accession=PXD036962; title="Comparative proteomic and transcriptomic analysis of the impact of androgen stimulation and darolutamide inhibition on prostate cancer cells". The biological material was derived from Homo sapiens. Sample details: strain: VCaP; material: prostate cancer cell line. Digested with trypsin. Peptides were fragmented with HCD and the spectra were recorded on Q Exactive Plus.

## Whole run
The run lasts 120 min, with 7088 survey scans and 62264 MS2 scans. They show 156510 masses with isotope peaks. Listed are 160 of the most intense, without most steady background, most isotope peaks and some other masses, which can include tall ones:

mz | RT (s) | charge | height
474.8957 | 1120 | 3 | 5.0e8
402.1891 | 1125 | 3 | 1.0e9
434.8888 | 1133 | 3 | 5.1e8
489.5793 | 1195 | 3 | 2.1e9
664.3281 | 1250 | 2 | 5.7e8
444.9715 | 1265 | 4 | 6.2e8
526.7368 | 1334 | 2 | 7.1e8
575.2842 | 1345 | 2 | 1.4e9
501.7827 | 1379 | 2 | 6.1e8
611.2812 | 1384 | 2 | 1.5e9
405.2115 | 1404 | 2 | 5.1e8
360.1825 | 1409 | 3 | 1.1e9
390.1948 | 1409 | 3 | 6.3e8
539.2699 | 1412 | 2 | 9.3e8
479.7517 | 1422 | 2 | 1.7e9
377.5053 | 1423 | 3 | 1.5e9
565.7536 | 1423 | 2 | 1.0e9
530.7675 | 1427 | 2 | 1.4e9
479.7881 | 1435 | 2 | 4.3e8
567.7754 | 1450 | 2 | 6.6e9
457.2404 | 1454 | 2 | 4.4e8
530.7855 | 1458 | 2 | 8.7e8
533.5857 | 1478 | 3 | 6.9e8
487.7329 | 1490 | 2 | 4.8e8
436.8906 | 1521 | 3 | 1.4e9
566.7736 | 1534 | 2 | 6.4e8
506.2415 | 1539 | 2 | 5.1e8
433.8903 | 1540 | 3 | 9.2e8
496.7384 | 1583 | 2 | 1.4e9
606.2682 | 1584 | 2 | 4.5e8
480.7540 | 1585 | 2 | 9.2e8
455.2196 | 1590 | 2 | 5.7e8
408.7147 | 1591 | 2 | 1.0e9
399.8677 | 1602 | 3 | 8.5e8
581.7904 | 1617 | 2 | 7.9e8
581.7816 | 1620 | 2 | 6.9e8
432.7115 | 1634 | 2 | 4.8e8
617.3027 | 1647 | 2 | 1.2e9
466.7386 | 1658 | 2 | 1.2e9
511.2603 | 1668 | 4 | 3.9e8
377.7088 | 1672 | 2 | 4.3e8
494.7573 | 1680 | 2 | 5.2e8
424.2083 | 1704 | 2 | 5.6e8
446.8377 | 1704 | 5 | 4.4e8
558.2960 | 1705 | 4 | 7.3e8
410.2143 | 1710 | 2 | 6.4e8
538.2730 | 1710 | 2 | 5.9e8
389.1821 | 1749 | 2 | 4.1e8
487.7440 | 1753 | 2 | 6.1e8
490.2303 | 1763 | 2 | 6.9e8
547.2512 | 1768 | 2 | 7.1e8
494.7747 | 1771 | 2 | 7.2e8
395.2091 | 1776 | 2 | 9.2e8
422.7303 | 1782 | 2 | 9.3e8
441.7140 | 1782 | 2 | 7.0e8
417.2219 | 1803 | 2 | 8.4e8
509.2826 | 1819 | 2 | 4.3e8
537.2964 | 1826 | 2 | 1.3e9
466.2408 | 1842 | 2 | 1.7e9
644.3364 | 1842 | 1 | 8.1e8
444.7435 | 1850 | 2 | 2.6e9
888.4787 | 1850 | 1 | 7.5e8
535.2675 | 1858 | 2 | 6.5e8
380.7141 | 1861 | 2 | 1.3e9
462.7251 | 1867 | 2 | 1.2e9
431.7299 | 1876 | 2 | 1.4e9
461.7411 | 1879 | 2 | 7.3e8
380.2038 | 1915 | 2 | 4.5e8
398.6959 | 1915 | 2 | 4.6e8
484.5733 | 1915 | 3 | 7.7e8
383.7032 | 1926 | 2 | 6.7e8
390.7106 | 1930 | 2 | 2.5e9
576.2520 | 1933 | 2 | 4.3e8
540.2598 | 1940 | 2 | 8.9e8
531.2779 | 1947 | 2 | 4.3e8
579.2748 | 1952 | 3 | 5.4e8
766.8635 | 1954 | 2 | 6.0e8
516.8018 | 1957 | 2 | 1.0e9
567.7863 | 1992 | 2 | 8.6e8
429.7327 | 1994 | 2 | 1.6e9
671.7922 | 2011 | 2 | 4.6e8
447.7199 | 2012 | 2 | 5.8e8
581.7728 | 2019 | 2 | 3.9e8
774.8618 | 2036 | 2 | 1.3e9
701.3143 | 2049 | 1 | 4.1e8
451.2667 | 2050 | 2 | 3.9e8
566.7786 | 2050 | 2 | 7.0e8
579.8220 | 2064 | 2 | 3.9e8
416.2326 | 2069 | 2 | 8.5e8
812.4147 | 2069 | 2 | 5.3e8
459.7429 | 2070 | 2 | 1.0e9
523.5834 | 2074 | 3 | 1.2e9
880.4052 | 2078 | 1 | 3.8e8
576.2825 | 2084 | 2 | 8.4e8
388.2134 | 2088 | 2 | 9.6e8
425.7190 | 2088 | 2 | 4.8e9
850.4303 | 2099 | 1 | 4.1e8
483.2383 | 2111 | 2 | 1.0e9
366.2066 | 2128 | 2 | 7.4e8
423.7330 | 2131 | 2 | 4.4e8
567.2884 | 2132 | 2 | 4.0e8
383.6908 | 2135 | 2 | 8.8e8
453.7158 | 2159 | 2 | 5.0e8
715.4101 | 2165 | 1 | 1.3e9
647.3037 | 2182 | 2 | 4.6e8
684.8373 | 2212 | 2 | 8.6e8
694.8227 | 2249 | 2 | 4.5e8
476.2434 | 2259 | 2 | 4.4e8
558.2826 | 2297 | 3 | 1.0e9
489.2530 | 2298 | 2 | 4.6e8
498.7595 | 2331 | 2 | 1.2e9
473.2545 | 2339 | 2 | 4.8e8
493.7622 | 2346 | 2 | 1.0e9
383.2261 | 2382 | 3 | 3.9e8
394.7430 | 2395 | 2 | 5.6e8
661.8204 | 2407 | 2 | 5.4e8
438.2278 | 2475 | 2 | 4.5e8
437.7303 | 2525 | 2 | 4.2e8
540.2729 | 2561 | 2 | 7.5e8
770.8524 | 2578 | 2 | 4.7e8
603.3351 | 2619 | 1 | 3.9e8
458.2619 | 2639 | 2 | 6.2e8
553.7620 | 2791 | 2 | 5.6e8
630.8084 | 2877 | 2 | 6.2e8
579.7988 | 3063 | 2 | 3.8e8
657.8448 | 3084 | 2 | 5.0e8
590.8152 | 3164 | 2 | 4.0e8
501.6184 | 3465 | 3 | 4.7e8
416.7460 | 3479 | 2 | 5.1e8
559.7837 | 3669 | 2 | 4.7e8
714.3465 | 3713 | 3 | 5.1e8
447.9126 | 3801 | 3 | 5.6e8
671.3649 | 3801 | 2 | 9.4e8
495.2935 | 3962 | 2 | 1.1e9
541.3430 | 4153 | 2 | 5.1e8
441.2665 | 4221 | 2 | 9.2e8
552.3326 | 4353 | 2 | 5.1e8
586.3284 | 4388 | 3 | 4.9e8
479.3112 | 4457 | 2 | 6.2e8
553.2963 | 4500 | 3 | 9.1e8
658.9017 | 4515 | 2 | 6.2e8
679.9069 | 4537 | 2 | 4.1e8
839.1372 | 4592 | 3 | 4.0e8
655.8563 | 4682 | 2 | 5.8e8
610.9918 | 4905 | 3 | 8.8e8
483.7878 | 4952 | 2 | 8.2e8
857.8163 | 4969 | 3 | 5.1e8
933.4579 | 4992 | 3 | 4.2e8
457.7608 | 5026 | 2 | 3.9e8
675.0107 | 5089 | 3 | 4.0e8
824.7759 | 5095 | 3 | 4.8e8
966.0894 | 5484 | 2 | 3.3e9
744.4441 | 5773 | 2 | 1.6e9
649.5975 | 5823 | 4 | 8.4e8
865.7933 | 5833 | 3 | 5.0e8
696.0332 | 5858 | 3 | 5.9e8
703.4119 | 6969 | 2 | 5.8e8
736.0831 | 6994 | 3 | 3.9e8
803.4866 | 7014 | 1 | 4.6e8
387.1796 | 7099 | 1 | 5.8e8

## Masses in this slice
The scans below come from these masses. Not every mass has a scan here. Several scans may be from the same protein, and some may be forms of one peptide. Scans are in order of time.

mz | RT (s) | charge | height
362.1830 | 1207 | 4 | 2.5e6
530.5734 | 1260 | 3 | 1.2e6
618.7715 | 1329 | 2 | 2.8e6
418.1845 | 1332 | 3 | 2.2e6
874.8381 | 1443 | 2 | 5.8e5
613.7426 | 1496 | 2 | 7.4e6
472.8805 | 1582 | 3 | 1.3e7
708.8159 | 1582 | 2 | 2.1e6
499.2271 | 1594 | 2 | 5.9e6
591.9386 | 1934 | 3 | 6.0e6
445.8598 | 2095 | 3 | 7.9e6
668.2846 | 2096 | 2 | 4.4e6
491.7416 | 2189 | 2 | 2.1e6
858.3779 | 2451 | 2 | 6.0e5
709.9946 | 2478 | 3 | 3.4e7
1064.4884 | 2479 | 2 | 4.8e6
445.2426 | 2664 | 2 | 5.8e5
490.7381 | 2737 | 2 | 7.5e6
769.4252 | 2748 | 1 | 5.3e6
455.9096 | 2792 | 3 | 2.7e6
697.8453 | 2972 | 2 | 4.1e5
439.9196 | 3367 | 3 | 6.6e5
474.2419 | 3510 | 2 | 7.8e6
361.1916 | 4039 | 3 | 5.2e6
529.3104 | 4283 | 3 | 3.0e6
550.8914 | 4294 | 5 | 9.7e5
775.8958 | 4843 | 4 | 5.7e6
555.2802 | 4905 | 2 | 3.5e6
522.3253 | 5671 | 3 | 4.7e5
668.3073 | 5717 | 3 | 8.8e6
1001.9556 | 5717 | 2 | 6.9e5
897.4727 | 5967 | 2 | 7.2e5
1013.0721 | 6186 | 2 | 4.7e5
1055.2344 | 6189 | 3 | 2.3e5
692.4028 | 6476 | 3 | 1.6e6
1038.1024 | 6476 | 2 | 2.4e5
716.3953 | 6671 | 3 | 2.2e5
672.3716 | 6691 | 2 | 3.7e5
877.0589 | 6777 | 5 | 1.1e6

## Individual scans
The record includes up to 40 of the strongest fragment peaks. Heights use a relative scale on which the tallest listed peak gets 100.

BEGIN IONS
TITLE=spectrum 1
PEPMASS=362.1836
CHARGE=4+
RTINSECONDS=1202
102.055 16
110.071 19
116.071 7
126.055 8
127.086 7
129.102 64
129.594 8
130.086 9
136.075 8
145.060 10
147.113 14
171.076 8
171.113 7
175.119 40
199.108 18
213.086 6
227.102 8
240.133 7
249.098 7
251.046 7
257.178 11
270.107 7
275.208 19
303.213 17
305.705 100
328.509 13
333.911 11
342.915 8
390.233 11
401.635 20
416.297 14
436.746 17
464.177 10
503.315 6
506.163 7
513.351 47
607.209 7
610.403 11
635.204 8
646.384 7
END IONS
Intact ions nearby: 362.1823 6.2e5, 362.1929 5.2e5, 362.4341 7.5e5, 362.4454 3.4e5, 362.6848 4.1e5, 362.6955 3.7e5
Fragment matches: 102.055: imm(E), 110.071: imm(H), 175.119: y(1), 199.108: internal PE-CO, 213.086: internal DP, 227.102: internal PE, 257.178: y(4)^2, 303.213: y(2), 305.705: y(5)^2, 416.297: y(3), 513.351: y(4), 610.403: y(5)
Proposed peptides:
- NPENHEDPPLKR, 0.90

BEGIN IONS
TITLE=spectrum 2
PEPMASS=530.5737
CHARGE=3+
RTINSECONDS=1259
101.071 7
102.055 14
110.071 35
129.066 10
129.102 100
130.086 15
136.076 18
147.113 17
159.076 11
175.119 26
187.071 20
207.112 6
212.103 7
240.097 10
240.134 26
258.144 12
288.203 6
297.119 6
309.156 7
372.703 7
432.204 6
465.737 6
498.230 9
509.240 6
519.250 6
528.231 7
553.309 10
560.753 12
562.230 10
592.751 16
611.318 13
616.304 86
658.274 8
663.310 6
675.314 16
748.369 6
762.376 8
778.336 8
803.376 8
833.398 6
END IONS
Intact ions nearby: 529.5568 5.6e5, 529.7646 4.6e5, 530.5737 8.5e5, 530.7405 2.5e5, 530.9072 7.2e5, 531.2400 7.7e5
Fragment matches: 101.071: imm(Q), 102.055: imm(E), 110.071: imm(H), 129.102: y(1)-H2O, 130.086: y(1)-NH3, 147.113: y(1), 258.144: y(2)-NH3, 498.230: b(4)-CH4SO, 509.240: precursor-CH4SO^3, 528.231: b(8)^2, 562.230: b(4), 592.751: b(9)^2, 658.274: b(10)^2, 663.310: y(5), 675.314: b(5), 748.369: b(6)-CH4SO, 778.336: y(6)
Proposed peptides:
- RM(+15.99)EELHN(+0.98)QEMQK, 0.98

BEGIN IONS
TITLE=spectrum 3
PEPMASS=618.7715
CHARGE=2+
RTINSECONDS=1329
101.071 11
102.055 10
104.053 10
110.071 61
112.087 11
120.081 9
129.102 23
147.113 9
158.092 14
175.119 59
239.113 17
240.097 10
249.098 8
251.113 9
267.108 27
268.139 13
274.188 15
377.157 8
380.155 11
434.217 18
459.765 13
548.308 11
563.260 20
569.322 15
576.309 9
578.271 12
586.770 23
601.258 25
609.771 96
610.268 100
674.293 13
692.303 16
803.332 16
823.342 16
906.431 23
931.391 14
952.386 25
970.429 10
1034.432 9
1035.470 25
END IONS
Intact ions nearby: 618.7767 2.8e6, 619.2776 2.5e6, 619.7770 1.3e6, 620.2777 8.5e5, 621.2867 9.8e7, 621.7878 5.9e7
Fragment matches: 101.071: a(1), 102.055: imm(E), 104.053: imm(M), 112.087: imm(R-NH3), 158.092: y(1)-NH3, 175.119: y(1), 268.139: b(2)-NH3, 434.217: y(3), 563.260: y(4), 609.771: precursor-H2O^2, 610.268: precursor-NH3^2, 674.293: b(5), 692.303: y(5), 803.332: b(6), 823.342: y(6), 931.391: b(7), 952.386: y(7)
Proposed peptides:
- QREMEEQMR, 0.90

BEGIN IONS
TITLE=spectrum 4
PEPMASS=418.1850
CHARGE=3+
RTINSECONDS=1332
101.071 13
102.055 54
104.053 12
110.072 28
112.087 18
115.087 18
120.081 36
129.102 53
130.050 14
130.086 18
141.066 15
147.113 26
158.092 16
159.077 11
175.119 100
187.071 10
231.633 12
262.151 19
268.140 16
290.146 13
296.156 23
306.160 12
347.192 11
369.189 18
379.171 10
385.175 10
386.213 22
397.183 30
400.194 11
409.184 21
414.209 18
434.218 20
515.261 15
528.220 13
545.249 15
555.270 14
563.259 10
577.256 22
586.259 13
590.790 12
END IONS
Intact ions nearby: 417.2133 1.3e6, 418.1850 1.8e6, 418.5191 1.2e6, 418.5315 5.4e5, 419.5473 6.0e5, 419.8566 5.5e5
Compared with scan 3, the neutral mass is about 16.00 Da heavier. Recurring here: scan 3's y(1), y(3) and y(4).
Fragment matches: 101.071: a(1), 102.055: imm(E), 104.053: imm(M), 112.087: imm(R-NH3), 158.092: y(1)-NH3, 175.119: y(1), 268.140: b(2)-NH3, 306.160: y(2), 386.213: a(3), 397.183: b(3)-NH3, 414.209: b(3), 434.218: y(3), 545.249: y(4)-H2O, 563.259: y(4)
Proposed peptides:
- QREM(+15.99)EEQMR, 0.99

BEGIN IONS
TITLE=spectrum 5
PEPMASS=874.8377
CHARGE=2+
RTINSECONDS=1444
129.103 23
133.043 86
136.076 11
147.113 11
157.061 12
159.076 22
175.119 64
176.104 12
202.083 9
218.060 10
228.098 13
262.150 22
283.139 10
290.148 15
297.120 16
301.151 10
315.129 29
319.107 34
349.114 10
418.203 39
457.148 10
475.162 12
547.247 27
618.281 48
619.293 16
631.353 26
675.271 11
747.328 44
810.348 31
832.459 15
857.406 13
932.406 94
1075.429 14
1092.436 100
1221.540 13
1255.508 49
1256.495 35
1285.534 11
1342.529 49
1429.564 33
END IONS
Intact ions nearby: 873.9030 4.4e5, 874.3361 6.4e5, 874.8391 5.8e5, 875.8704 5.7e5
Fragment matches: 133.043: imm(C(cam)), 136.076: imm(Y), 159.076: b(2), 175.119: y(1), 218.060: internal GC(+57.02), 290.148: y(2), 297.120: internal GQE-H2O, 315.129: internal GQE, 319.107: b(3), 418.203: y(3), 475.162: b(5)-H2O, 547.247: y(4), 618.281: y(5), 747.328: y(6), 932.406: y(8), 1092.436: y(9), 1255.508: y(10), 1342.529: y(11), 1429.564: y(12)
Proposed peptides:
- TGC(+57.02)SSYC(+57.02)GQEAEQDR picked at isotope +1, 0.99

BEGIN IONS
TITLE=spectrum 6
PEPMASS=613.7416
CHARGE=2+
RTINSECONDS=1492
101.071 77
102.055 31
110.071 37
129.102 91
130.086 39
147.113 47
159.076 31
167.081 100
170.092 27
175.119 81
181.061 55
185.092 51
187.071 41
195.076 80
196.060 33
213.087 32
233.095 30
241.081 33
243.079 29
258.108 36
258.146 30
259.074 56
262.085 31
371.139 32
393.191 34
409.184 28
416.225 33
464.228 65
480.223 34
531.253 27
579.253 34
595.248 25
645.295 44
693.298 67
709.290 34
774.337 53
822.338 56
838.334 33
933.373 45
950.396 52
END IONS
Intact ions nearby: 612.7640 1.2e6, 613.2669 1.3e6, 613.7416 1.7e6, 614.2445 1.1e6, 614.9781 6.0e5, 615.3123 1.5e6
Fragment matches: 101.071: imm(Q), 102.055: a(1), 175.119: y(1), 213.087: b(2)-CH4SO, 259.074: b(2)-H2O, 393.191: y(3), 464.228: y(4), 579.253: y(5), 693.298: y(6), 822.338: y(7), 933.373: y(8)-NH3, 950.396: y(8)
Proposed peptides:
- EM(+15.99)QENDASMR, 0.99

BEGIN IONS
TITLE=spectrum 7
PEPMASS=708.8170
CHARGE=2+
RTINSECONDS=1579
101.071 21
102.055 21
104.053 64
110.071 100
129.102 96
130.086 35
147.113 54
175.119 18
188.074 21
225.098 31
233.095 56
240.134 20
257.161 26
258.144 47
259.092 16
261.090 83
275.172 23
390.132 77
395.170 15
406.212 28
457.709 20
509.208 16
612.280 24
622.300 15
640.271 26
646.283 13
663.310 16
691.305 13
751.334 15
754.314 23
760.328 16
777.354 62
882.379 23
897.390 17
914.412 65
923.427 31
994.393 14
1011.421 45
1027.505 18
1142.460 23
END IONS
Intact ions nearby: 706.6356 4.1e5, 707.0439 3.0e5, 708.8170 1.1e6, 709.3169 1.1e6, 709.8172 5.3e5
Fragment matches: 101.071: imm(Q), 102.055: imm(E), 104.053: imm(M), 110.071: imm(H), 129.102: y(1)-H2O, 130.086: y(1)-NH3, 147.113: y(1), 233.095: a(2), 257.161: y(2)-H2O, 258.144: y(2)-NH3, 259.092: internal EE, 261.090: b(2), 275.172: y(2), 390.132: b(3), 406.212: y(3), 457.709: y(7)^2, 509.208: internal HNQE, 612.280: a(5), 640.271: b(5), 646.283: y(5)-NH3, 663.310: y(5), 754.314: b(6), 760.328: y(6)-NH3, 777.354: y(6), 882.379: b(7), 897.390: y(7)-NH3, 914.412: y(7), 994.393: b(8)-NH3, 1011.421: b(8), 1027.505: y(8), 1142.460: b(9)
Proposed peptides:
- MEELHNQEMQK, 0.99

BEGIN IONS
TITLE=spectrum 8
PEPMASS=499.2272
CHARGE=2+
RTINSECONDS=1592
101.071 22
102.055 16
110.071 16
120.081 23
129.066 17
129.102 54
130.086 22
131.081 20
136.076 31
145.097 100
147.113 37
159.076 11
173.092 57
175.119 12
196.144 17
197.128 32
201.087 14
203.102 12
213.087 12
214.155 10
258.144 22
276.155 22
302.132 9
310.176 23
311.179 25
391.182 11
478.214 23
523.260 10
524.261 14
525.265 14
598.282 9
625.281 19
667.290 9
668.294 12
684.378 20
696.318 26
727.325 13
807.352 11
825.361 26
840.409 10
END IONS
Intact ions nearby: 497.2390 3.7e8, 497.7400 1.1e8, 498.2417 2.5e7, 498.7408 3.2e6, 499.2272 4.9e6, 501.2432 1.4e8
Fragment matches: 102.055: imm(E), 120.081: imm(F), 129.102: y(1)-H2O, 130.086: y(1)-NH3, 145.097: a(2), 147.113: y(1), 173.092: b(2), 201.087: internal AE, 258.144: y(2)-H2O, 276.155: y(2), 302.132: b(3), 391.182: y(3), 478.214: y(4), 625.281: y(5), 696.318: y(6), 807.352: y(7)-H2O, 825.361: y(7)
Proposed peptides:
- TAEAFSDEK, 0.99

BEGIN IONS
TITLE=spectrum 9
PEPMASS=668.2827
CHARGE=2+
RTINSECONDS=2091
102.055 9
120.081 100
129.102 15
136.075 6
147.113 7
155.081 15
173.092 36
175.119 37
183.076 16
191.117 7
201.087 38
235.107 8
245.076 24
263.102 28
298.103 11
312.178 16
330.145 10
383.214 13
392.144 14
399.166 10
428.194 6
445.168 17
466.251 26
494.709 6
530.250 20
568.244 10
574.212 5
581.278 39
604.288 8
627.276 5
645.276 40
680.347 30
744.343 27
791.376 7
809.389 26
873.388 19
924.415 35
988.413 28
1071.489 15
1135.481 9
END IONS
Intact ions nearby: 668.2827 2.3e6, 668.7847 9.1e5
Fragment matches: 102.055: a(1), 120.081: imm(F), 173.092: a(2), 175.119: y(1), 183.076: b(2)-H2O, 201.087: b(2), 235.107: internal FD-CO, 245.076: internal DE, 263.102: internal FD, 312.178: y(2), 330.145: b(3)-H2O, 383.214: y(3), 392.144: internal FDE, 428.194: y(7)-H2O^2, 445.168: b(4)-H2O, 466.251: y(4)-CH4SO, 494.709: y(8)^2, 530.250: y(4), 568.244: y(9)^2, 574.212: b(5)-H2O, 581.278: y(5)-CH4SO, 645.276: y(5), 680.347: y(6)-CH4SO, 744.343: y(6), 809.389: y(7)-CH4SO, 873.388: y(7), 924.415: y(8)-CH4SO, 988.413: y(8), 1071.489: y(9)-CH4SO, 1135.481: y(9)
Proposed peptides:
- EAFDEVDM(+15.99)AHR, 0.99

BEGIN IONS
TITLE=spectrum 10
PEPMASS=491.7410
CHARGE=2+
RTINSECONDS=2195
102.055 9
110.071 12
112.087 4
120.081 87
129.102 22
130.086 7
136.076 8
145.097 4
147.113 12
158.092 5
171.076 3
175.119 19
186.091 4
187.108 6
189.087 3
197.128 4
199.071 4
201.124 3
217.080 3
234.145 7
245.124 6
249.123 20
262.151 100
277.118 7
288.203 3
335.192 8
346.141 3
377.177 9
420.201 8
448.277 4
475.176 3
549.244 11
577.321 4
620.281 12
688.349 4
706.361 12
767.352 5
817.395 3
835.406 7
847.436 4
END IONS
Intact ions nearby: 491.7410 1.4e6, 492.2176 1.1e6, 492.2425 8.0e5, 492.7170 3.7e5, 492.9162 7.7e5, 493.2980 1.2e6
Fragment matches: 102.055: imm(E), 120.081: imm(F), 129.102: y(1)-H2O, 130.086: y(1)-NH3, 147.113: y(1), 234.145: y(2), 249.123: a(2), 277.118: b(2), 335.192: y(3), 448.277: y(4), 577.321: y(5), 688.349: y(6)-H2O, 706.361: y(6), 817.395: y(7)-H2O, 835.406: y(7)
Proposed peptides:
- FEEELTSK, 0.99
Apparently also in the isolation window: ESFAEMNR/2 at m/z 492.22, with 175.119: y(1), 217.080: b(2), 420.201: y(3), 549.244: y(4), 620.281: y(5), 767.352: y(6)

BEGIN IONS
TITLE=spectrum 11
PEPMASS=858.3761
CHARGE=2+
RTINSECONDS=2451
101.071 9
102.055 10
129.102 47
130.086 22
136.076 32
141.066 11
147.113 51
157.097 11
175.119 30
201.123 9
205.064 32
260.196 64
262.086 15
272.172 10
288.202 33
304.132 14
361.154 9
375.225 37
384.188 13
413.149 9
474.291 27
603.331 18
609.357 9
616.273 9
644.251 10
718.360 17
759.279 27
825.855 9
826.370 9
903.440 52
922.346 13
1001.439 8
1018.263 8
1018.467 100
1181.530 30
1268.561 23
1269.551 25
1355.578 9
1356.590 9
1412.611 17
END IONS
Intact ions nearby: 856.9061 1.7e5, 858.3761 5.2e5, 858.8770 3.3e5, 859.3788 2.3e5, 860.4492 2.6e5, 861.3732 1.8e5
Fragment matches: 101.071: imm(Q), 102.055: imm(E), 129.102: a(2), 130.086: y(1)-NH3, 136.076: imm(Y), 147.113: y(1), 157.097: b(2), 205.064: internal GM(+15.99), 260.196: y(2), 262.086: internal GM(+15.99)G, 304.132: b(3), 361.154: b(4), 375.225: y(3), 384.188: b(5)-CH4SO, 474.291: y(4), 603.331: y(5), 718.360: y(6), 826.370: precursor-CH4SO^2, 903.440: y(8), 1001.439: y(9)-NH3, 1018.467: y(9), 1181.530: y(10), 1268.561: y(11), 1412.611: y(13)
Proposed peptides:
- VGM(+15.99)GSSYN(+0.98)GQDEVDIK, 0.99

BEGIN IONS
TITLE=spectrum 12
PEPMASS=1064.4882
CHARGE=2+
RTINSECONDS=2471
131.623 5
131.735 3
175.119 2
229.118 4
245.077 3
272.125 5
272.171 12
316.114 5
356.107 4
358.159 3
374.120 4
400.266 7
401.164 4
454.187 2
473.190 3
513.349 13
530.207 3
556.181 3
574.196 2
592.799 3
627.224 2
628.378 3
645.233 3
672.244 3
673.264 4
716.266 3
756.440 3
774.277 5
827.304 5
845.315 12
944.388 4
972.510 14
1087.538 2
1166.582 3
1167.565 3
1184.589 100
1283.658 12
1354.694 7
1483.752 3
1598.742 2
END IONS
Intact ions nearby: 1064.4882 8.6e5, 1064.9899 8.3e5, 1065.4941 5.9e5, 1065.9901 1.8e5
Fragment matches: 175.119: y(1), 229.118: internal VE, 245.077: internal ED, 272.125: b(3), 272.171: y(2), 316.114: internal DEA, 356.107: internal EED-H2O, 358.159: internal VEE, 374.120: internal EED, 400.266: y(3), 401.164: b(4), 473.190: internal DVEE, 513.349: y(4), 530.207: b(5), 592.799: y(10)^2, 627.224: b(6)-H2O, 628.378: y(5), 645.233: b(6), 672.244: internal PDSEQD, 756.440: y(6), 774.277: b(7), 827.304: b(8)-H2O, 845.315: b(8), 944.388: b(9), 972.510: y(8), 1087.538: y(9), 1166.582: y(10)-H2O, 1167.565: y(10)-NH3, 1184.589: y(10), 1283.658: y(11), 1354.694: y(12)
Proposed peptides:
- GDVEEDEAVPDSEQDIKPR, 0.99

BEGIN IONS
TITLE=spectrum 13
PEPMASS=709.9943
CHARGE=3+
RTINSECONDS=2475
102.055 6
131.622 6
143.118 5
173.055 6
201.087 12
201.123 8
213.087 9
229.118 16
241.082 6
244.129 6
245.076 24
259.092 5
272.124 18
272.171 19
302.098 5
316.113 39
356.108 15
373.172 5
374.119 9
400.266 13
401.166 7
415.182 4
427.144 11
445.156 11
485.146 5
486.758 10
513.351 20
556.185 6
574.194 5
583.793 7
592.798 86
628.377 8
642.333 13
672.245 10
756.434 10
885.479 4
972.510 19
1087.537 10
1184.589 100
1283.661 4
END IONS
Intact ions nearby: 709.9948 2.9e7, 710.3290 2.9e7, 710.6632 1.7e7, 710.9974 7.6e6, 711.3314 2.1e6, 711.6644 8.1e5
The same neutral mass as scan 12, in a different charge state and at about the same time. Recurring here: scan 12's y(4), y(5), y(6), y(8), y(9), y(10), y(10)^2 and y(11).
Fragment matches: 102.055: imm(E), 173.055: b(2), 201.087: internal EA, 201.123: internal VE-CO, 213.087: internal PD, 229.118: internal VE, 241.082: internal EE-H2O, 244.129: a(3), 245.076: internal ED, 259.092: internal EE, 272.124: b(3), 272.171: y(2), 316.113: internal DEA, 356.108: internal EED-H2O, 373.172: a(4), 374.119: internal EED, 400.266: y(3), 401.166: b(4), 415.182: internal DEAV, 445.156: internal EDEA, 486.758: y(8)^2, 513.351: y(4), 583.793: y(10)-H2O^2, 592.798: y(10)^2, 628.377: y(5), 642.333: y(11)^2, 672.245: internal PDSEQD, 756.434: y(6), 885.479: y(7), 972.510: y(8), 1087.537: y(9), 1184.589: y(10), 1283.661: y(11)
Proposed peptides:
- GDVEEDEAVPDSEQDIKPR, 0.99

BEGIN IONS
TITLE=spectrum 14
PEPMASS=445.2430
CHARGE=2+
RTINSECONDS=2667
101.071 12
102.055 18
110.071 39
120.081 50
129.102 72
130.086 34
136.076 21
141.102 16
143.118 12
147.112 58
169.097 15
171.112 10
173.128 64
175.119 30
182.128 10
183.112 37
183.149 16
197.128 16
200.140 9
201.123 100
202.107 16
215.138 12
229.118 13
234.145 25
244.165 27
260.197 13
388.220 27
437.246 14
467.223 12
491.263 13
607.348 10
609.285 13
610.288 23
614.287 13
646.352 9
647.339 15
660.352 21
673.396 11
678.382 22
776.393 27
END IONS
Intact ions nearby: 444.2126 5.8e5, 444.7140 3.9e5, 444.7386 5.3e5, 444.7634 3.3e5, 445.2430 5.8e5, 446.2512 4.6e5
Fragment matches: 102.055: imm(E), 129.102: y(1)-H2O, 130.086: y(1)-NH3, 143.118: a(2), 147.112: y(1), 171.112: b(2), 234.145: y(2), 491.263: y(4), 776.393: y(7)
Proposed peptides:
- IGEVWASK, 0.99

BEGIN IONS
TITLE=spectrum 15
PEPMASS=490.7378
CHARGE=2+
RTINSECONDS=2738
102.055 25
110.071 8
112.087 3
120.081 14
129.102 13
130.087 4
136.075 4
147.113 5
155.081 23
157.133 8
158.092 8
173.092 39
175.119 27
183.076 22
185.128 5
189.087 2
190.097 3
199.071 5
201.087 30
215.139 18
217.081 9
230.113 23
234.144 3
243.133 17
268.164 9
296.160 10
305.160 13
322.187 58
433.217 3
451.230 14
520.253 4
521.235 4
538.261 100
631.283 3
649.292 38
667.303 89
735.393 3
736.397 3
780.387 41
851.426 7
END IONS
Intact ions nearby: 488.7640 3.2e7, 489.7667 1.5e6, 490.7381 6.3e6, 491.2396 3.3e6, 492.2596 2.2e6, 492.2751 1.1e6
Fragment matches: 102.055: a(1), 112.087: imm(R-NH3), 120.081: imm(F), 157.133: internal AL-CO, 158.092: y(1)-NH3, 173.092: a(2), 175.119: y(1), 183.076: b(2)-H2O, 185.128: internal AL, 189.087: internal ES-CO, 199.071: internal ES-H2O, 201.087: b(2), 215.139: internal LE-CO, 217.081: internal ES, 243.133: internal LE, 296.160: b(3)-H2O, 305.160: y(2)-NH3, 322.187: y(2), 433.217: y(3)-H2O, 451.230: y(3), 520.253: y(4)-H2O, 521.235: y(4)-NH3, 538.261: y(4), 649.292: y(5)-H2O, 667.303: y(5), 780.387: y(6), 851.426: y(7)
Proposed peptides:
- EALESEFR, 0.99

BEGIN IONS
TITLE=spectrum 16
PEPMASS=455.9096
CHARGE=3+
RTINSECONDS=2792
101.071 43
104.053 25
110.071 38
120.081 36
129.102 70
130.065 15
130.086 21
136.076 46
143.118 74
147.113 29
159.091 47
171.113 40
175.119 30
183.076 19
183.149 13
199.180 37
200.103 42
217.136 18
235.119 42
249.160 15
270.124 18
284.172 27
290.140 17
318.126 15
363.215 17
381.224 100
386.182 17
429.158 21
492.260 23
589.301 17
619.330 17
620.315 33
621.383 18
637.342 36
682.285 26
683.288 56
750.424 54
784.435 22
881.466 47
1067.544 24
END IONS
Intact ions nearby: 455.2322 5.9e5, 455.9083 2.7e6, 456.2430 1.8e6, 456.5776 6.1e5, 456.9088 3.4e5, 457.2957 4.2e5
Fragment matches: 101.071: imm(Q), 104.053: imm(M), 110.071: imm(H), 129.102: y(1)-H2O, 130.086: y(1)-NH3, 143.118: a(2), 147.113: y(1), 159.091: imm(W), 171.113: b(2), 200.103: internal AQ, 235.119: internal PH, 284.172: y(2), 318.126: internal WM, 363.215: y(3)-H2O, 381.224: y(3), 386.182: internal AQW, 492.260: y(4)-NH3, 620.315: y(5)-NH3, 637.342: y(5), 750.424: y(6), 881.466: y(7), 1067.544: y(8)
Proposed peptides:
- VAQWMIQQPHK, 0.99

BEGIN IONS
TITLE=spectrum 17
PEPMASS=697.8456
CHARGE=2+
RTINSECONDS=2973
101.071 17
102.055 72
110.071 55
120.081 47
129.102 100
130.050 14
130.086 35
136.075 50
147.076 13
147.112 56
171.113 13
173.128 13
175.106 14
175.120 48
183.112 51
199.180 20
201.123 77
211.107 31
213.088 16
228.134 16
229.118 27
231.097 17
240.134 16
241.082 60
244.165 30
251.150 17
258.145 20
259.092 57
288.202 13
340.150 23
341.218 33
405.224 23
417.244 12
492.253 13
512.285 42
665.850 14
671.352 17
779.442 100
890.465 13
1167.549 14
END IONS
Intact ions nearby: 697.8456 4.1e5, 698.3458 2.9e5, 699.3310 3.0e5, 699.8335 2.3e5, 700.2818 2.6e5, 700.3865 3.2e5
Fragment matches: no ion series assigned
Proposed peptides: unknown

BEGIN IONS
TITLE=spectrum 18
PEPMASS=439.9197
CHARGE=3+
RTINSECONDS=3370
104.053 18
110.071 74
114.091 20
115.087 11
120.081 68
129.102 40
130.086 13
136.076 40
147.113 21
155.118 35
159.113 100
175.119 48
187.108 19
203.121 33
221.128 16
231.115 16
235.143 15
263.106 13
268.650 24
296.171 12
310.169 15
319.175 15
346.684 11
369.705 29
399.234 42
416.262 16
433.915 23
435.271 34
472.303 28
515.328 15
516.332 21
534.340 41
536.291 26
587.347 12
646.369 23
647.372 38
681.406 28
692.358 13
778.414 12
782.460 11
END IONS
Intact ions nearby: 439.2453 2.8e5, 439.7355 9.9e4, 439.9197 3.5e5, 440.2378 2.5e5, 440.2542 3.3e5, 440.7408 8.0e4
Fragment matches: 110.071: imm(H), 120.081: imm(F), 175.119: y(1), 268.650: b(4)^2, 310.169: b(5)-H2O^2, 319.175: b(5)^2, 399.234: b(3), 433.915: precursor-H2O^3, 435.271: y(3), 516.332: y(4)-H2O, 534.340: y(4), 536.291: b(4), 681.406: y(5), 782.460: y(6)
Proposed peptides:
- RLEHTFVFLR, 0.99

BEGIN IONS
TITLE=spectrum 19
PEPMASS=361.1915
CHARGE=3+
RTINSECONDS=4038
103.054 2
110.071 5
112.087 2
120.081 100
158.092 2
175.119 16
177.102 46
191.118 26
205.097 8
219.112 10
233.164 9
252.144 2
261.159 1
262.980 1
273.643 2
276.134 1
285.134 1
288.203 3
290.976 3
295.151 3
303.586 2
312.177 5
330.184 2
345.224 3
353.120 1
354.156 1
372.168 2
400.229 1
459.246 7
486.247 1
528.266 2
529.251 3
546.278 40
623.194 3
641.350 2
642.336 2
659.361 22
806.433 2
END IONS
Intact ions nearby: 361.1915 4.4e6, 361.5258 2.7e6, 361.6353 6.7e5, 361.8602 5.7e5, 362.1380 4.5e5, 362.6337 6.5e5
Fragment matches: 110.071: imm(H), 112.087: imm(R-NH3), 120.081: imm(F), 158.092: y(1)-NH3, 175.119: y(1), 177.102: a(2), 191.118: internal FA-CO, 205.097: b(2), 219.112: internal FA, 233.164: internal FI-CO, 261.159: internal FI, 273.643: y(4)^2, 276.134: b(3), 285.134: internal FH, 295.151: y(2)-NH3, 312.177: y(2), 330.184: y(5)^2, 354.156: internal SFH-H2O, 372.168: internal SFH, 459.246: y(3), 528.266: y(4)-H2O, 529.251: y(4)-NH3, 546.278: y(4), 641.350: y(5)-H2O, 642.336: y(5)-NH3, 659.361: y(5), 806.433: y(6)
Proposed peptides:
- GFAFISFHR, 0.99

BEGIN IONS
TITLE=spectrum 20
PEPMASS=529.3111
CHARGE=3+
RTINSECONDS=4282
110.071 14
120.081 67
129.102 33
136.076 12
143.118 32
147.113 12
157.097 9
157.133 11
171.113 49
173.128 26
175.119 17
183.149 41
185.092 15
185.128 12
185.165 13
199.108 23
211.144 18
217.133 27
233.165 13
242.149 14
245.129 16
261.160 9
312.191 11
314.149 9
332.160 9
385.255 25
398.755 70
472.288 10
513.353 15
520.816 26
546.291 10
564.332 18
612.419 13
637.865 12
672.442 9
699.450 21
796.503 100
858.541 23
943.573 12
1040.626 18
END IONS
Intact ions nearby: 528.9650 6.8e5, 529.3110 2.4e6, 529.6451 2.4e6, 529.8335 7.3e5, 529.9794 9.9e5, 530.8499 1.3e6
Fragment matches: 120.081: imm(F), 157.097: internal SP-CO, 171.113: a(2), 175.119: y(1), 183.149: internal PI-CO, 185.092: internal SP, 199.108: b(2), 211.144: internal PI, 217.133: internal PF-CO, 233.165: internal IF-CO, 245.129: internal PF, 261.160: internal IF, 312.191: b(3), 314.149: internal FSP-H2O, 332.160: internal FSP, 385.255: y(3), 398.755: y(7)^2, 472.288: y(8)^2, 513.353: y(4), 520.816: y(9)^2, 546.291: b(5), 564.332: y(10)^2, 612.419: y(5), 637.865: y(11)^2, 699.450: y(6), 796.503: y(7), 943.573: y(8), 1040.626: y(9)
Proposed peptides:
- TPIFSPFPSVKPLR, 0.99

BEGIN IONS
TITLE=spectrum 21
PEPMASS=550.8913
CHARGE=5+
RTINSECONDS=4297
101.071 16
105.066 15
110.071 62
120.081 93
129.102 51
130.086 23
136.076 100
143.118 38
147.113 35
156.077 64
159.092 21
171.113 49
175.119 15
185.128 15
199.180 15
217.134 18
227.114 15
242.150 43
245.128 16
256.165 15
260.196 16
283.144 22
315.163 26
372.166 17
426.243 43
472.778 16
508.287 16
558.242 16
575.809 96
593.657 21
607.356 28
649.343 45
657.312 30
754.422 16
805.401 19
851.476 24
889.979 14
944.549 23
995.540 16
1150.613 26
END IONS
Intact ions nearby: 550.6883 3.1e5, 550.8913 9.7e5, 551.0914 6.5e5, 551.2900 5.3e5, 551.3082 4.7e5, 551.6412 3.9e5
Fragment matches: 101.071: imm(Q), 110.071: imm(H), 129.102: y(1)-H2O, 130.086: y(1)-NH3, 136.076: imm(Y), 147.113: y(1), 159.092: imm(W), 260.196: y(2), 315.163: internal VSQ, 372.166: b(3), 472.778: y(8)^2, 558.242: b(4), 593.657: y(15)^3, 657.312: b(5), 889.979: y(15)^2, 944.549: y(8)
Proposed peptides:
- YAHWVVSQPPDM(+15.99)HLKPLMTELLK picked at isotope +1, 0.90

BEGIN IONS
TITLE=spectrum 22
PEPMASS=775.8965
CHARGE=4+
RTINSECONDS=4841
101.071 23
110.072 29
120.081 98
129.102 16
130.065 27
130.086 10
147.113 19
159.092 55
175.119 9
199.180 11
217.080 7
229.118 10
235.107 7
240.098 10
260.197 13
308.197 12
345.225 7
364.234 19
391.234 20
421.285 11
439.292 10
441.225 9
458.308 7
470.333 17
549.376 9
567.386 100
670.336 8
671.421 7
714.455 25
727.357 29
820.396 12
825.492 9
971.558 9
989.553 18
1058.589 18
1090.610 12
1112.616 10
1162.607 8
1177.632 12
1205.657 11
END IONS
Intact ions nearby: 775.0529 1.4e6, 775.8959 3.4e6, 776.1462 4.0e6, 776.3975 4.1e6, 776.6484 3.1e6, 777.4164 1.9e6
Fragment matches: 101.071: imm(Q), 110.072: imm(H), 120.081: imm(F), 129.102: y(1)-H2O, 130.086: y(1)-NH3, 147.113: y(1), 159.092: imm(W), 199.180: a(2), 217.080: internal SE, 235.107: internal FS, 260.197: y(2), 308.197: internal PPL, 364.234: b(3), 470.333: y(4), 567.386: y(5), 670.336: b(12)^2, 714.455: y(6), 727.357: b(13)^2, 820.396: b(14)^2, 825.492: y(7)-NH3, 971.558: y(8), 1058.589: y(9), 1205.657: y(10)
Proposed peptides:
- ILHGFKDQVGEDNWQQFSEQFPPLLK, 0.90

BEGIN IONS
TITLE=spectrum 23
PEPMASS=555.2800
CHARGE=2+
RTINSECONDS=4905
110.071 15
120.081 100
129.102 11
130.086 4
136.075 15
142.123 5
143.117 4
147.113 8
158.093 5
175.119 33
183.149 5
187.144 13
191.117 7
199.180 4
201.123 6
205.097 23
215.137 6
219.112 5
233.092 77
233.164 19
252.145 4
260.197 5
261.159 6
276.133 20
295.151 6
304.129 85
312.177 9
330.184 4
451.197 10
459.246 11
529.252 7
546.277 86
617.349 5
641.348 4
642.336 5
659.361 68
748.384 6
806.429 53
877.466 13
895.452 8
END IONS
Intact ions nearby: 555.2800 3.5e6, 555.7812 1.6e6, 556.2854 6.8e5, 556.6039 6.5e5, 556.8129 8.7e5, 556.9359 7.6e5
Compared with scan 19, the neutral mass is about 27.99 Da heavier. Recurring here: that scan's y(1), y(2), y(3), y(4), y(5), y(5)^2 and y(6). Shifted by that mass: that scan's b(2) to 233.092, b(3) to 304.129.
Fragment matches: 110.071: imm(H), 120.081: imm(F), 158.093: y(1)-NH3, 175.119: y(1), 191.117: internal FA-CO, 201.123: internal IS, 205.097: a(2), 219.112: internal FA, 233.092: b(2), 233.164: internal FI-CO, 261.159: internal FI, 276.133: a(3), 295.151: y(2)-NH3, 304.129: b(3), 312.177: y(2), 330.184: y(5)^2, 451.197: b(4), 459.246: y(3), 529.252: y(4)-NH3, 546.277: y(4), 641.348: y(5)-H2O, 642.336: y(5)-NH3, 659.361: y(5), 806.429: y(6), 877.466: y(7)
Proposed peptides:
- (+27.99)-GFAFISFHR, 0.90

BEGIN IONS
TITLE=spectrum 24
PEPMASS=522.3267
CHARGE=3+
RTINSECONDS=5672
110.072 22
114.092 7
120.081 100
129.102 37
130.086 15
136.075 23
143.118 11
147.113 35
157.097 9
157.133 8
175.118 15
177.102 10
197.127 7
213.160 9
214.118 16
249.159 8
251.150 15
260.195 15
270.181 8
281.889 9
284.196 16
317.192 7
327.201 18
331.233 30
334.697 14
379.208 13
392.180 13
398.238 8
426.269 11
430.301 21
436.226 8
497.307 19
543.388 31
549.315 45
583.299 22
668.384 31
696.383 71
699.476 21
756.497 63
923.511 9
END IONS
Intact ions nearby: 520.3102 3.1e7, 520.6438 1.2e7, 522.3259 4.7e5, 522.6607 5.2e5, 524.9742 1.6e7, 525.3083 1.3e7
Fragment matches: 110.072: imm(H), 120.081: imm(F), 129.102: y(1)-H2O, 130.086: y(1)-NH3, 147.113: y(1), 157.097: internal GV, 213.160: internal VL, 214.118: internal GGV, 251.150: b(2), 260.195: y(2), 270.181: internal GVL, 284.196: internal LVA, 327.201: internal LGGV, 331.233: y(3), 379.208: b(4), 430.301: y(4), 543.388: y(5), 549.315: b(6), 668.384: a(7), 696.383: b(7), 699.476: y(7), 756.497: y(8), 923.511: b(10)
Proposed peptides:
- IHGALGFLGGVLVALK, 0.99

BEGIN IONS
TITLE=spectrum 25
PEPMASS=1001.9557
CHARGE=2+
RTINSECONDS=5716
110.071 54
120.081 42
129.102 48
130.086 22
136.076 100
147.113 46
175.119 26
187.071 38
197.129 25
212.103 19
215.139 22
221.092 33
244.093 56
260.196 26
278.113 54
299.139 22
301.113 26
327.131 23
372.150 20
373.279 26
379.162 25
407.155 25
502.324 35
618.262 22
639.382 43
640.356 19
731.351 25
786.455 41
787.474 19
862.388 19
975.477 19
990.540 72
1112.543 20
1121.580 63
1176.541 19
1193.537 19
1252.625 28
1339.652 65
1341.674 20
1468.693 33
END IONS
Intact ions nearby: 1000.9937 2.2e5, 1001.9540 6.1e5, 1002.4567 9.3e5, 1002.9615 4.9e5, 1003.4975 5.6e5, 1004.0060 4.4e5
Fragment matches: 110.071: imm(H), 120.081: imm(F), 129.102: y(1)-H2O, 130.086: y(1)-NH3, 136.076: imm(Y), 147.113: y(1), 187.071: internal GE, 221.092: b(2), 244.093: internal GGE, 260.196: y(2), 278.113: b(3), 301.113: internal GGEG, 373.279: y(3), 379.162: a(4), 407.155: b(4), 502.324: y(4), 639.382: y(5), 786.455: y(6), 990.540: y(8), 1121.580: y(9), 1252.625: y(10), 1339.652: y(11), 1468.693: y(12)
Proposed peptides:
- YGGEGAESMMGFFHELLK, 0.99

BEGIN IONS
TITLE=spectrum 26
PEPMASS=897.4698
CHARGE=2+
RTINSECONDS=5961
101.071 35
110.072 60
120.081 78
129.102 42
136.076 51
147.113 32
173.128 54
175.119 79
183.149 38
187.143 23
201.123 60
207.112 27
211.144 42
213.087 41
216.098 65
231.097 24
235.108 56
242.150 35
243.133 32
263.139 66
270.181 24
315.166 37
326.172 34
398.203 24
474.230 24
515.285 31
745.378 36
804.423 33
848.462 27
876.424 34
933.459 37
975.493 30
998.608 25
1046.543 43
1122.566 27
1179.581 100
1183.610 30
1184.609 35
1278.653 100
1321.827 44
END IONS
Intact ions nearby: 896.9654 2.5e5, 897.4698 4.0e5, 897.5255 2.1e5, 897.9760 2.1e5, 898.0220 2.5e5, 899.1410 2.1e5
Fragment matches: 120.081: imm(F), 173.128: a(2), 175.119: y(1), 201.123: b(2), 315.166: internal VTN, 398.203: b(4)-H2O, 474.230: y(4), 515.285: b(5), 745.378: y(7), 876.424: y(8), 975.493: y(9), 1122.566: y(10), 1179.581: y(11), 1278.653: y(12)
Proposed peptides:
- TVTNVVGFVMGLTSPDR picked at isotope +1, 0.99

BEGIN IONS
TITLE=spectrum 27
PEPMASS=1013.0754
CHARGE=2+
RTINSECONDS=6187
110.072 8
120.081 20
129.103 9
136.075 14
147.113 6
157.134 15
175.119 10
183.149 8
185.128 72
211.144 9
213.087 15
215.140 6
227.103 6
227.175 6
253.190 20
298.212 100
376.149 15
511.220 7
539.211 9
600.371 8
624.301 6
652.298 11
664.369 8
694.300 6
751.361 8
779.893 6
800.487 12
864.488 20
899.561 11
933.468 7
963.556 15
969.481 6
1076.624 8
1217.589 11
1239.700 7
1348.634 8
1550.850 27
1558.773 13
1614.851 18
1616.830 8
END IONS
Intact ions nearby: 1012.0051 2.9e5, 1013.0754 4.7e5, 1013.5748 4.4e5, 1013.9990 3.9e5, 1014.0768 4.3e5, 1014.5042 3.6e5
Fragment matches: 129.103: y(1)-H2O, 136.075: imm(Y), 147.113: y(1), 157.134: a(2), 183.149: internal LP-CO, 185.128: b(2), 211.144: internal LP, 213.087: internal PD, 227.175: internal LL, 298.212: b(3), 376.149: internal PDY, 539.211: internal PDYY, 600.371: y(6)-CH4SO, 652.298: internal PDYYL, 664.369: y(6), 751.361: internal PDYYLV, 800.487: y(8)-CH4SO, 864.488: y(8), 899.561: y(9)-CH4SO, 963.556: y(9), 1239.700: y(11), 1550.850: y(14)-CH4SO, 1614.851: y(14)
Proposed peptides:
- ALLLPDYYLVTVM(+15.99)LSGIK, 0.99
Apparently also in the isolation window: ELPEPLMTFAQYGDFLR/2 at m/z 1014.00, with 175.119: y(1), 969.481: y(8), 1217.589: y(10), 1348.634: y(11), 1558.773: y(13)

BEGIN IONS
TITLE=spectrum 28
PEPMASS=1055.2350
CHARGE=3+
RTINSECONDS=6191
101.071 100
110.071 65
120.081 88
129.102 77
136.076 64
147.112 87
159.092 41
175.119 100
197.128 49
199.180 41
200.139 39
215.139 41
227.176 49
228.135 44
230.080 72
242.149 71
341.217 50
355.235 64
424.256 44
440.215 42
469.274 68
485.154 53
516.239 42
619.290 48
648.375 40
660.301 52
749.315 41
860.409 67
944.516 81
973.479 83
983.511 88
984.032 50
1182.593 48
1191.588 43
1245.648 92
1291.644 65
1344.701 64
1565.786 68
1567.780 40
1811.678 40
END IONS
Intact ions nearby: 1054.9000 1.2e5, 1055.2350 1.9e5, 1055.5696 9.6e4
Fragment matches: 101.071: imm(Q), 110.071: imm(H), 120.081: imm(F), 175.119: y(1), 199.180: a(2), 227.176: b(2), 228.135: internal VGA, 242.149: internal GAL, 341.217: internal VGAL, 355.235: b(3), 469.274: b(4), 516.239: y(4), 660.301: y(6), 860.409: y(8), 973.479: y(9), 983.511: y(19)^2, 1182.593: y(23)-NH3^2
Proposed peptides:
- LLQNLTVQAESPFGVGALTHLLLSGSPEDR picked at isotope +1, 0.70
- LLQNLTVQ(+0.98)AESPFGVGALTHLLLSGSPEDR, 0.20

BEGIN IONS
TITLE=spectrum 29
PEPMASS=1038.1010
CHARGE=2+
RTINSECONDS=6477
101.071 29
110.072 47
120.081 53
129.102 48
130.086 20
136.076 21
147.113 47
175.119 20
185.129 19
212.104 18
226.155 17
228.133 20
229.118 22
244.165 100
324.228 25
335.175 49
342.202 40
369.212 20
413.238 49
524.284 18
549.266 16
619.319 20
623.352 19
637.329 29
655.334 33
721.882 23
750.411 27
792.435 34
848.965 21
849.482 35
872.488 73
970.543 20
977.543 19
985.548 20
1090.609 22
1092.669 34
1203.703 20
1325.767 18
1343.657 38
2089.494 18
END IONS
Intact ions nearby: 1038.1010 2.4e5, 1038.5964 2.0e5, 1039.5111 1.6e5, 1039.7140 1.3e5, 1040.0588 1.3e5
Fragment matches: 101.071: imm(Q), 110.072: imm(H), 129.102: y(1)-H2O, 130.086: y(1)-NH3, 147.113: y(1), 185.129: internal LA, 228.133: internal VQ, 229.118: b(2), 324.228: internal LIP, 335.175: y(3), 342.202: b(3), 413.238: b(4), 549.266: y(5), 619.319: b(6)-H2O, 637.329: b(6), 750.411: b(7), 849.482: b(8), 872.488: y(8), 977.543: b(9), 1090.609: b(10), 1203.703: b(11), 1325.767: y(12)
Proposed peptides:
- EVLASHLVQLIPILVN(+0.98)GMK, 0.95

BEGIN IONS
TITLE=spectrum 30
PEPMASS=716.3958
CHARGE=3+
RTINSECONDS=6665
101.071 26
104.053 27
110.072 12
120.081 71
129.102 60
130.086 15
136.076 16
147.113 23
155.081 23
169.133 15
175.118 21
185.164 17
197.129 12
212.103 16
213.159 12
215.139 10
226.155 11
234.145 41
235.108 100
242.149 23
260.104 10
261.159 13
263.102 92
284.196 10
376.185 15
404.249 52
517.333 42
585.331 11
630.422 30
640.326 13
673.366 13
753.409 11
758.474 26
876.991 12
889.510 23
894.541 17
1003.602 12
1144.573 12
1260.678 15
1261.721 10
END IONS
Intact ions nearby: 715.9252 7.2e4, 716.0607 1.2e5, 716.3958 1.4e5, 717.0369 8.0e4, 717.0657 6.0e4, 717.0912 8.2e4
Fragment matches: 101.071: imm(Q), 104.053: imm(M), 120.081: imm(F), 129.102: y(1)-H2O, 130.086: y(1)-NH3, 147.113: y(1), 155.081: internal GP, 169.133: internal PV-CO, 197.129: internal PV, 234.145: y(2), 235.108: a(2), 242.149: internal LQ, 260.104: internal MQ, 261.159: internal FL, 263.102: b(2), 284.196: internal LLG, 376.185: b(3), 404.249: y(4), 517.333: y(5), 630.422: y(6), 758.474: y(7), 876.991: y(16)-NH3^2, 889.510: y(8), 1260.678: y(11)
Proposed peptides:
- DFLQGPVKEELMQLLGLSK picked at isotope +2, 0.99

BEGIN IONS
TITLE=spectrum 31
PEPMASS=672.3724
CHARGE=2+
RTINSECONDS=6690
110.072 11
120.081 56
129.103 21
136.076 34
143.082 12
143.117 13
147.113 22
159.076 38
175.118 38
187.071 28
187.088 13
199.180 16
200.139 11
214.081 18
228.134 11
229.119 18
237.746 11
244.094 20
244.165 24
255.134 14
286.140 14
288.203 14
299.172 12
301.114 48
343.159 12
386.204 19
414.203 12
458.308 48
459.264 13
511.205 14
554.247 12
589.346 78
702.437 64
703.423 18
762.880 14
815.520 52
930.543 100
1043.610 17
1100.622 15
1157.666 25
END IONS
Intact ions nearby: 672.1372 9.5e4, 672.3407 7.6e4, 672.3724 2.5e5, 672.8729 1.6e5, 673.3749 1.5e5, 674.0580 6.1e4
Fragment matches: 159.076: a(2), 175.118: y(1), 187.071: b(2), 228.134: internal GGL, 229.119: internal LD, 244.094: b(3), 286.140: internal GLD, 288.203: y(2), 299.172: internal AGGL, 301.114: b(4), 343.159: internal GGLD, 386.204: a(5), 414.203: b(5), 458.308: y(4), 511.205: b(6)-H2O, 589.346: y(5), 702.437: y(6), 815.520: y(7), 930.543: y(8), 1043.610: y(9), 1157.666: y(11)
Proposed peptides:
- DAGGLDLLMGLLR, 0.99

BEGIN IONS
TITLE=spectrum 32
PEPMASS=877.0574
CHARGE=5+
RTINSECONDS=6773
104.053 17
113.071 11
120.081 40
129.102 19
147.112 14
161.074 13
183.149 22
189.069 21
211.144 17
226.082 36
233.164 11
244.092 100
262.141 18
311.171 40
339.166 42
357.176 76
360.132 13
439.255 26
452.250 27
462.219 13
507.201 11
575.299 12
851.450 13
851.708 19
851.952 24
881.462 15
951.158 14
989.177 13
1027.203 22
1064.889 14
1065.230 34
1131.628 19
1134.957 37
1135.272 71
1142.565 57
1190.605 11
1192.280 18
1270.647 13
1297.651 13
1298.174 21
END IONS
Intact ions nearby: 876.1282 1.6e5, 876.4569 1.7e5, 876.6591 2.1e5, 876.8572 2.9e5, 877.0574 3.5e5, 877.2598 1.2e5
Fragment matches: 104.053: imm(M), 120.081: imm(F), 129.102: y(1)-H2O, 147.112: y(1), 161.074: internal GM-CO, 183.149: internal PL-CO, 189.069: internal GM, 211.144: internal PL, 226.082: b(2)-H2O, 244.092: b(2), 262.141: y(2), 339.166: b(3)-H2O, 357.176: b(3), 360.132: internal GMGN, 439.255: internal PLLD, 452.250: b(4)-H2O, 462.219: y(4), 575.299: y(5), 881.462: y(15)^2, 951.158: y(25)^3, 1027.203: y(27)^3, 1064.889: y(28)^3, 1065.230: y(28)^3 isotope, 1134.957: y(30)^3, 1142.565: y(10), 1190.605: y(20)^2, 1270.647: y(11), 1297.651: y(22)^2
Proposed peptides:
- ENILFGMGNPLLDISAVVDKDFLDKYSLKPNDQILAEDK picked at isotope +3, 0.65
- ENILFGMGN(+0.98)PLLDISAVVDKDFLDKYSLKPNDQILAEDK picked at isotope +2, 0.25

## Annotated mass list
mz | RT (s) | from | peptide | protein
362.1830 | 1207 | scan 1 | NPENHEDPPLKR | TRMT5
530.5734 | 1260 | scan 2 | RM(+15.99)EELHN(+0.98)QEMQK | SFPQ
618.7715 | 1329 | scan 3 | QREMEEQMR | SFPQ
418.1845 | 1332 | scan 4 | QREM(+15.99)EEQMR | SFPQ
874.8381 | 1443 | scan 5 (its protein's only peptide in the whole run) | TGC(+57.02)SSYC(+57.02)GQEAEQDR picked at isotope +1 | TBC1D30 (rests on one peptide)
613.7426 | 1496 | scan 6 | EM(+15.99)QENDASMR | UQCRC1
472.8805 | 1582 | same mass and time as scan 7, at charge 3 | MEELHNQEMQK | SFPQ
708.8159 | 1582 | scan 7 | MEELHNQEMQK | SFPQ
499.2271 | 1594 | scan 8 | TAEAFSDEK | TRMT5
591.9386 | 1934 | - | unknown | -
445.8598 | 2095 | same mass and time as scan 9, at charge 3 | EAFDEVDM(+15.99)AHR | ADPRS
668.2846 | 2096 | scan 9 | EAFDEVDM(+15.99)AHR | ADPRS
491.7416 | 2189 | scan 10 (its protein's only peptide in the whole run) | FEEELTSK | SUGCT (rests on one peptide)
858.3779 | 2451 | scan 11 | VGM(+15.99)GSSYN(+0.98)GQDEVDIK | FTO
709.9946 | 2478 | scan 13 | GDVEEDEAVPDSEQDIKPR | TNPO2
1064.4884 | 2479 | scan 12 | GDVEEDEAVPDSEQDIKPR | TNPO2
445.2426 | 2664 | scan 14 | IGEVWASK | AHCTF1
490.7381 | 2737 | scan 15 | EALESEFR | EXOC7
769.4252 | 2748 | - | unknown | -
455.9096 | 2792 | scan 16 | VAQWMIQQPHK | ADK
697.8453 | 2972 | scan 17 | unknown | -
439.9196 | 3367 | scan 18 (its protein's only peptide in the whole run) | RLEHTFVFLR | TRGC1 (rests on one peptide)
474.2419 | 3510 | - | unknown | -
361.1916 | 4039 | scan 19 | GFAFISFHR | EIF3G
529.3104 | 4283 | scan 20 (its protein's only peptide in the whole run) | TPIFSPFPSVKPLR | TBC1D30 (rests on one peptide)
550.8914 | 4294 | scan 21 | YAHWVVSQPPDM(+15.99)HLKPLMTELLK picked at isotope +1 | TNPO2
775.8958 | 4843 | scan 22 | ILHGFKDQVGEDNWQQFSEQFPPLLK | TNPO2
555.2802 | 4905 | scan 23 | (+27.99)-GFAFISFHR | EIF3G
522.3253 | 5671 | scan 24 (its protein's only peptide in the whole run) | IHGALGFLGGVLVALK | TMEM115 (rests on one peptide)
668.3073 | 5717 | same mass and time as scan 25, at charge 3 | YGGEGAESMMGFFHELLK | DHTKD1
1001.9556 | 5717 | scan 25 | YGGEGAESMMGFFHELLK | DHTKD1
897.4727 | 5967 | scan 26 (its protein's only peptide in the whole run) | TVTNVVGFVMGLTSPDR picked at isotope +1 | NAALADL2 (rests on one peptide)
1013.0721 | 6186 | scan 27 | ALLLPDYYLVTVM(+15.99)LSGIK | SND1
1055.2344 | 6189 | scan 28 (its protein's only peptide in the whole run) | LLQNLTVQAESPFGVGALTHLLLSGSPEDR picked at isotope +1 (uncertain) | ARMC5 (rests on one peptide)
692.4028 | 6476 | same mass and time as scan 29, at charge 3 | EVLASHLVQLIPILVN(+0.98)GMK | TNPO2
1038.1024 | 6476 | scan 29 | EVLASHLVQLIPILVN(+0.98)GMK | TNPO2
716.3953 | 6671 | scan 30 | DFLQGPVKEELMQLLGLSK picked at isotope +2 | TRMT5
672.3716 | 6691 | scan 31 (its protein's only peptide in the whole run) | DAGGLDLLMGLLR | ARMC5 (rests on one peptide)
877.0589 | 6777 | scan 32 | ENILFGMGNPLLDISAVVDKDFLDKYSLKPNDQILAEDK picked at isotope +3 (uncertain) | ADK

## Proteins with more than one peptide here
- Scans 1, 8 and 30: 3 peptides of tRNA (guanine(37)-N(1))-methyltransferase (TRMT5, Q32P41). These scans cover residues 358-376, 480-491 and 494-502 of its 509 residues.
- Scans 2, 3, 4 and 7: 3 peptides of Splicing factor, proline- and glutamine-rich (SFPQ, P23246). These scans cover residues 548-559 and 582-590 of its 707 residues.
- Scans 5 and 20: 2 peptides of TBC1 domain family member 30 (TBC1D30, Q9Y2I9). These scans cover residues 304-318 and 869-882 of its 924 residues.
- Scans 12, 13, 21, 22 and 29: 4 peptides of Transportin-2 (TNPO2, O14787). These scans cover residues 289-307, 318-336, 462-484 and 863-888 of its 897 residues.
- Scans 16 and 32: 2 peptides of Adenosine kinase (ADK, P55263). These scans cover residues 23-61 and 89-99 of its 362 residues.
- Scans 28 and 31: 2 peptides of Armadillo repeat-containing protein 5 (ARMC5, Q96C12). These scans cover residues 367-379 and 625-654 of its 935 residues.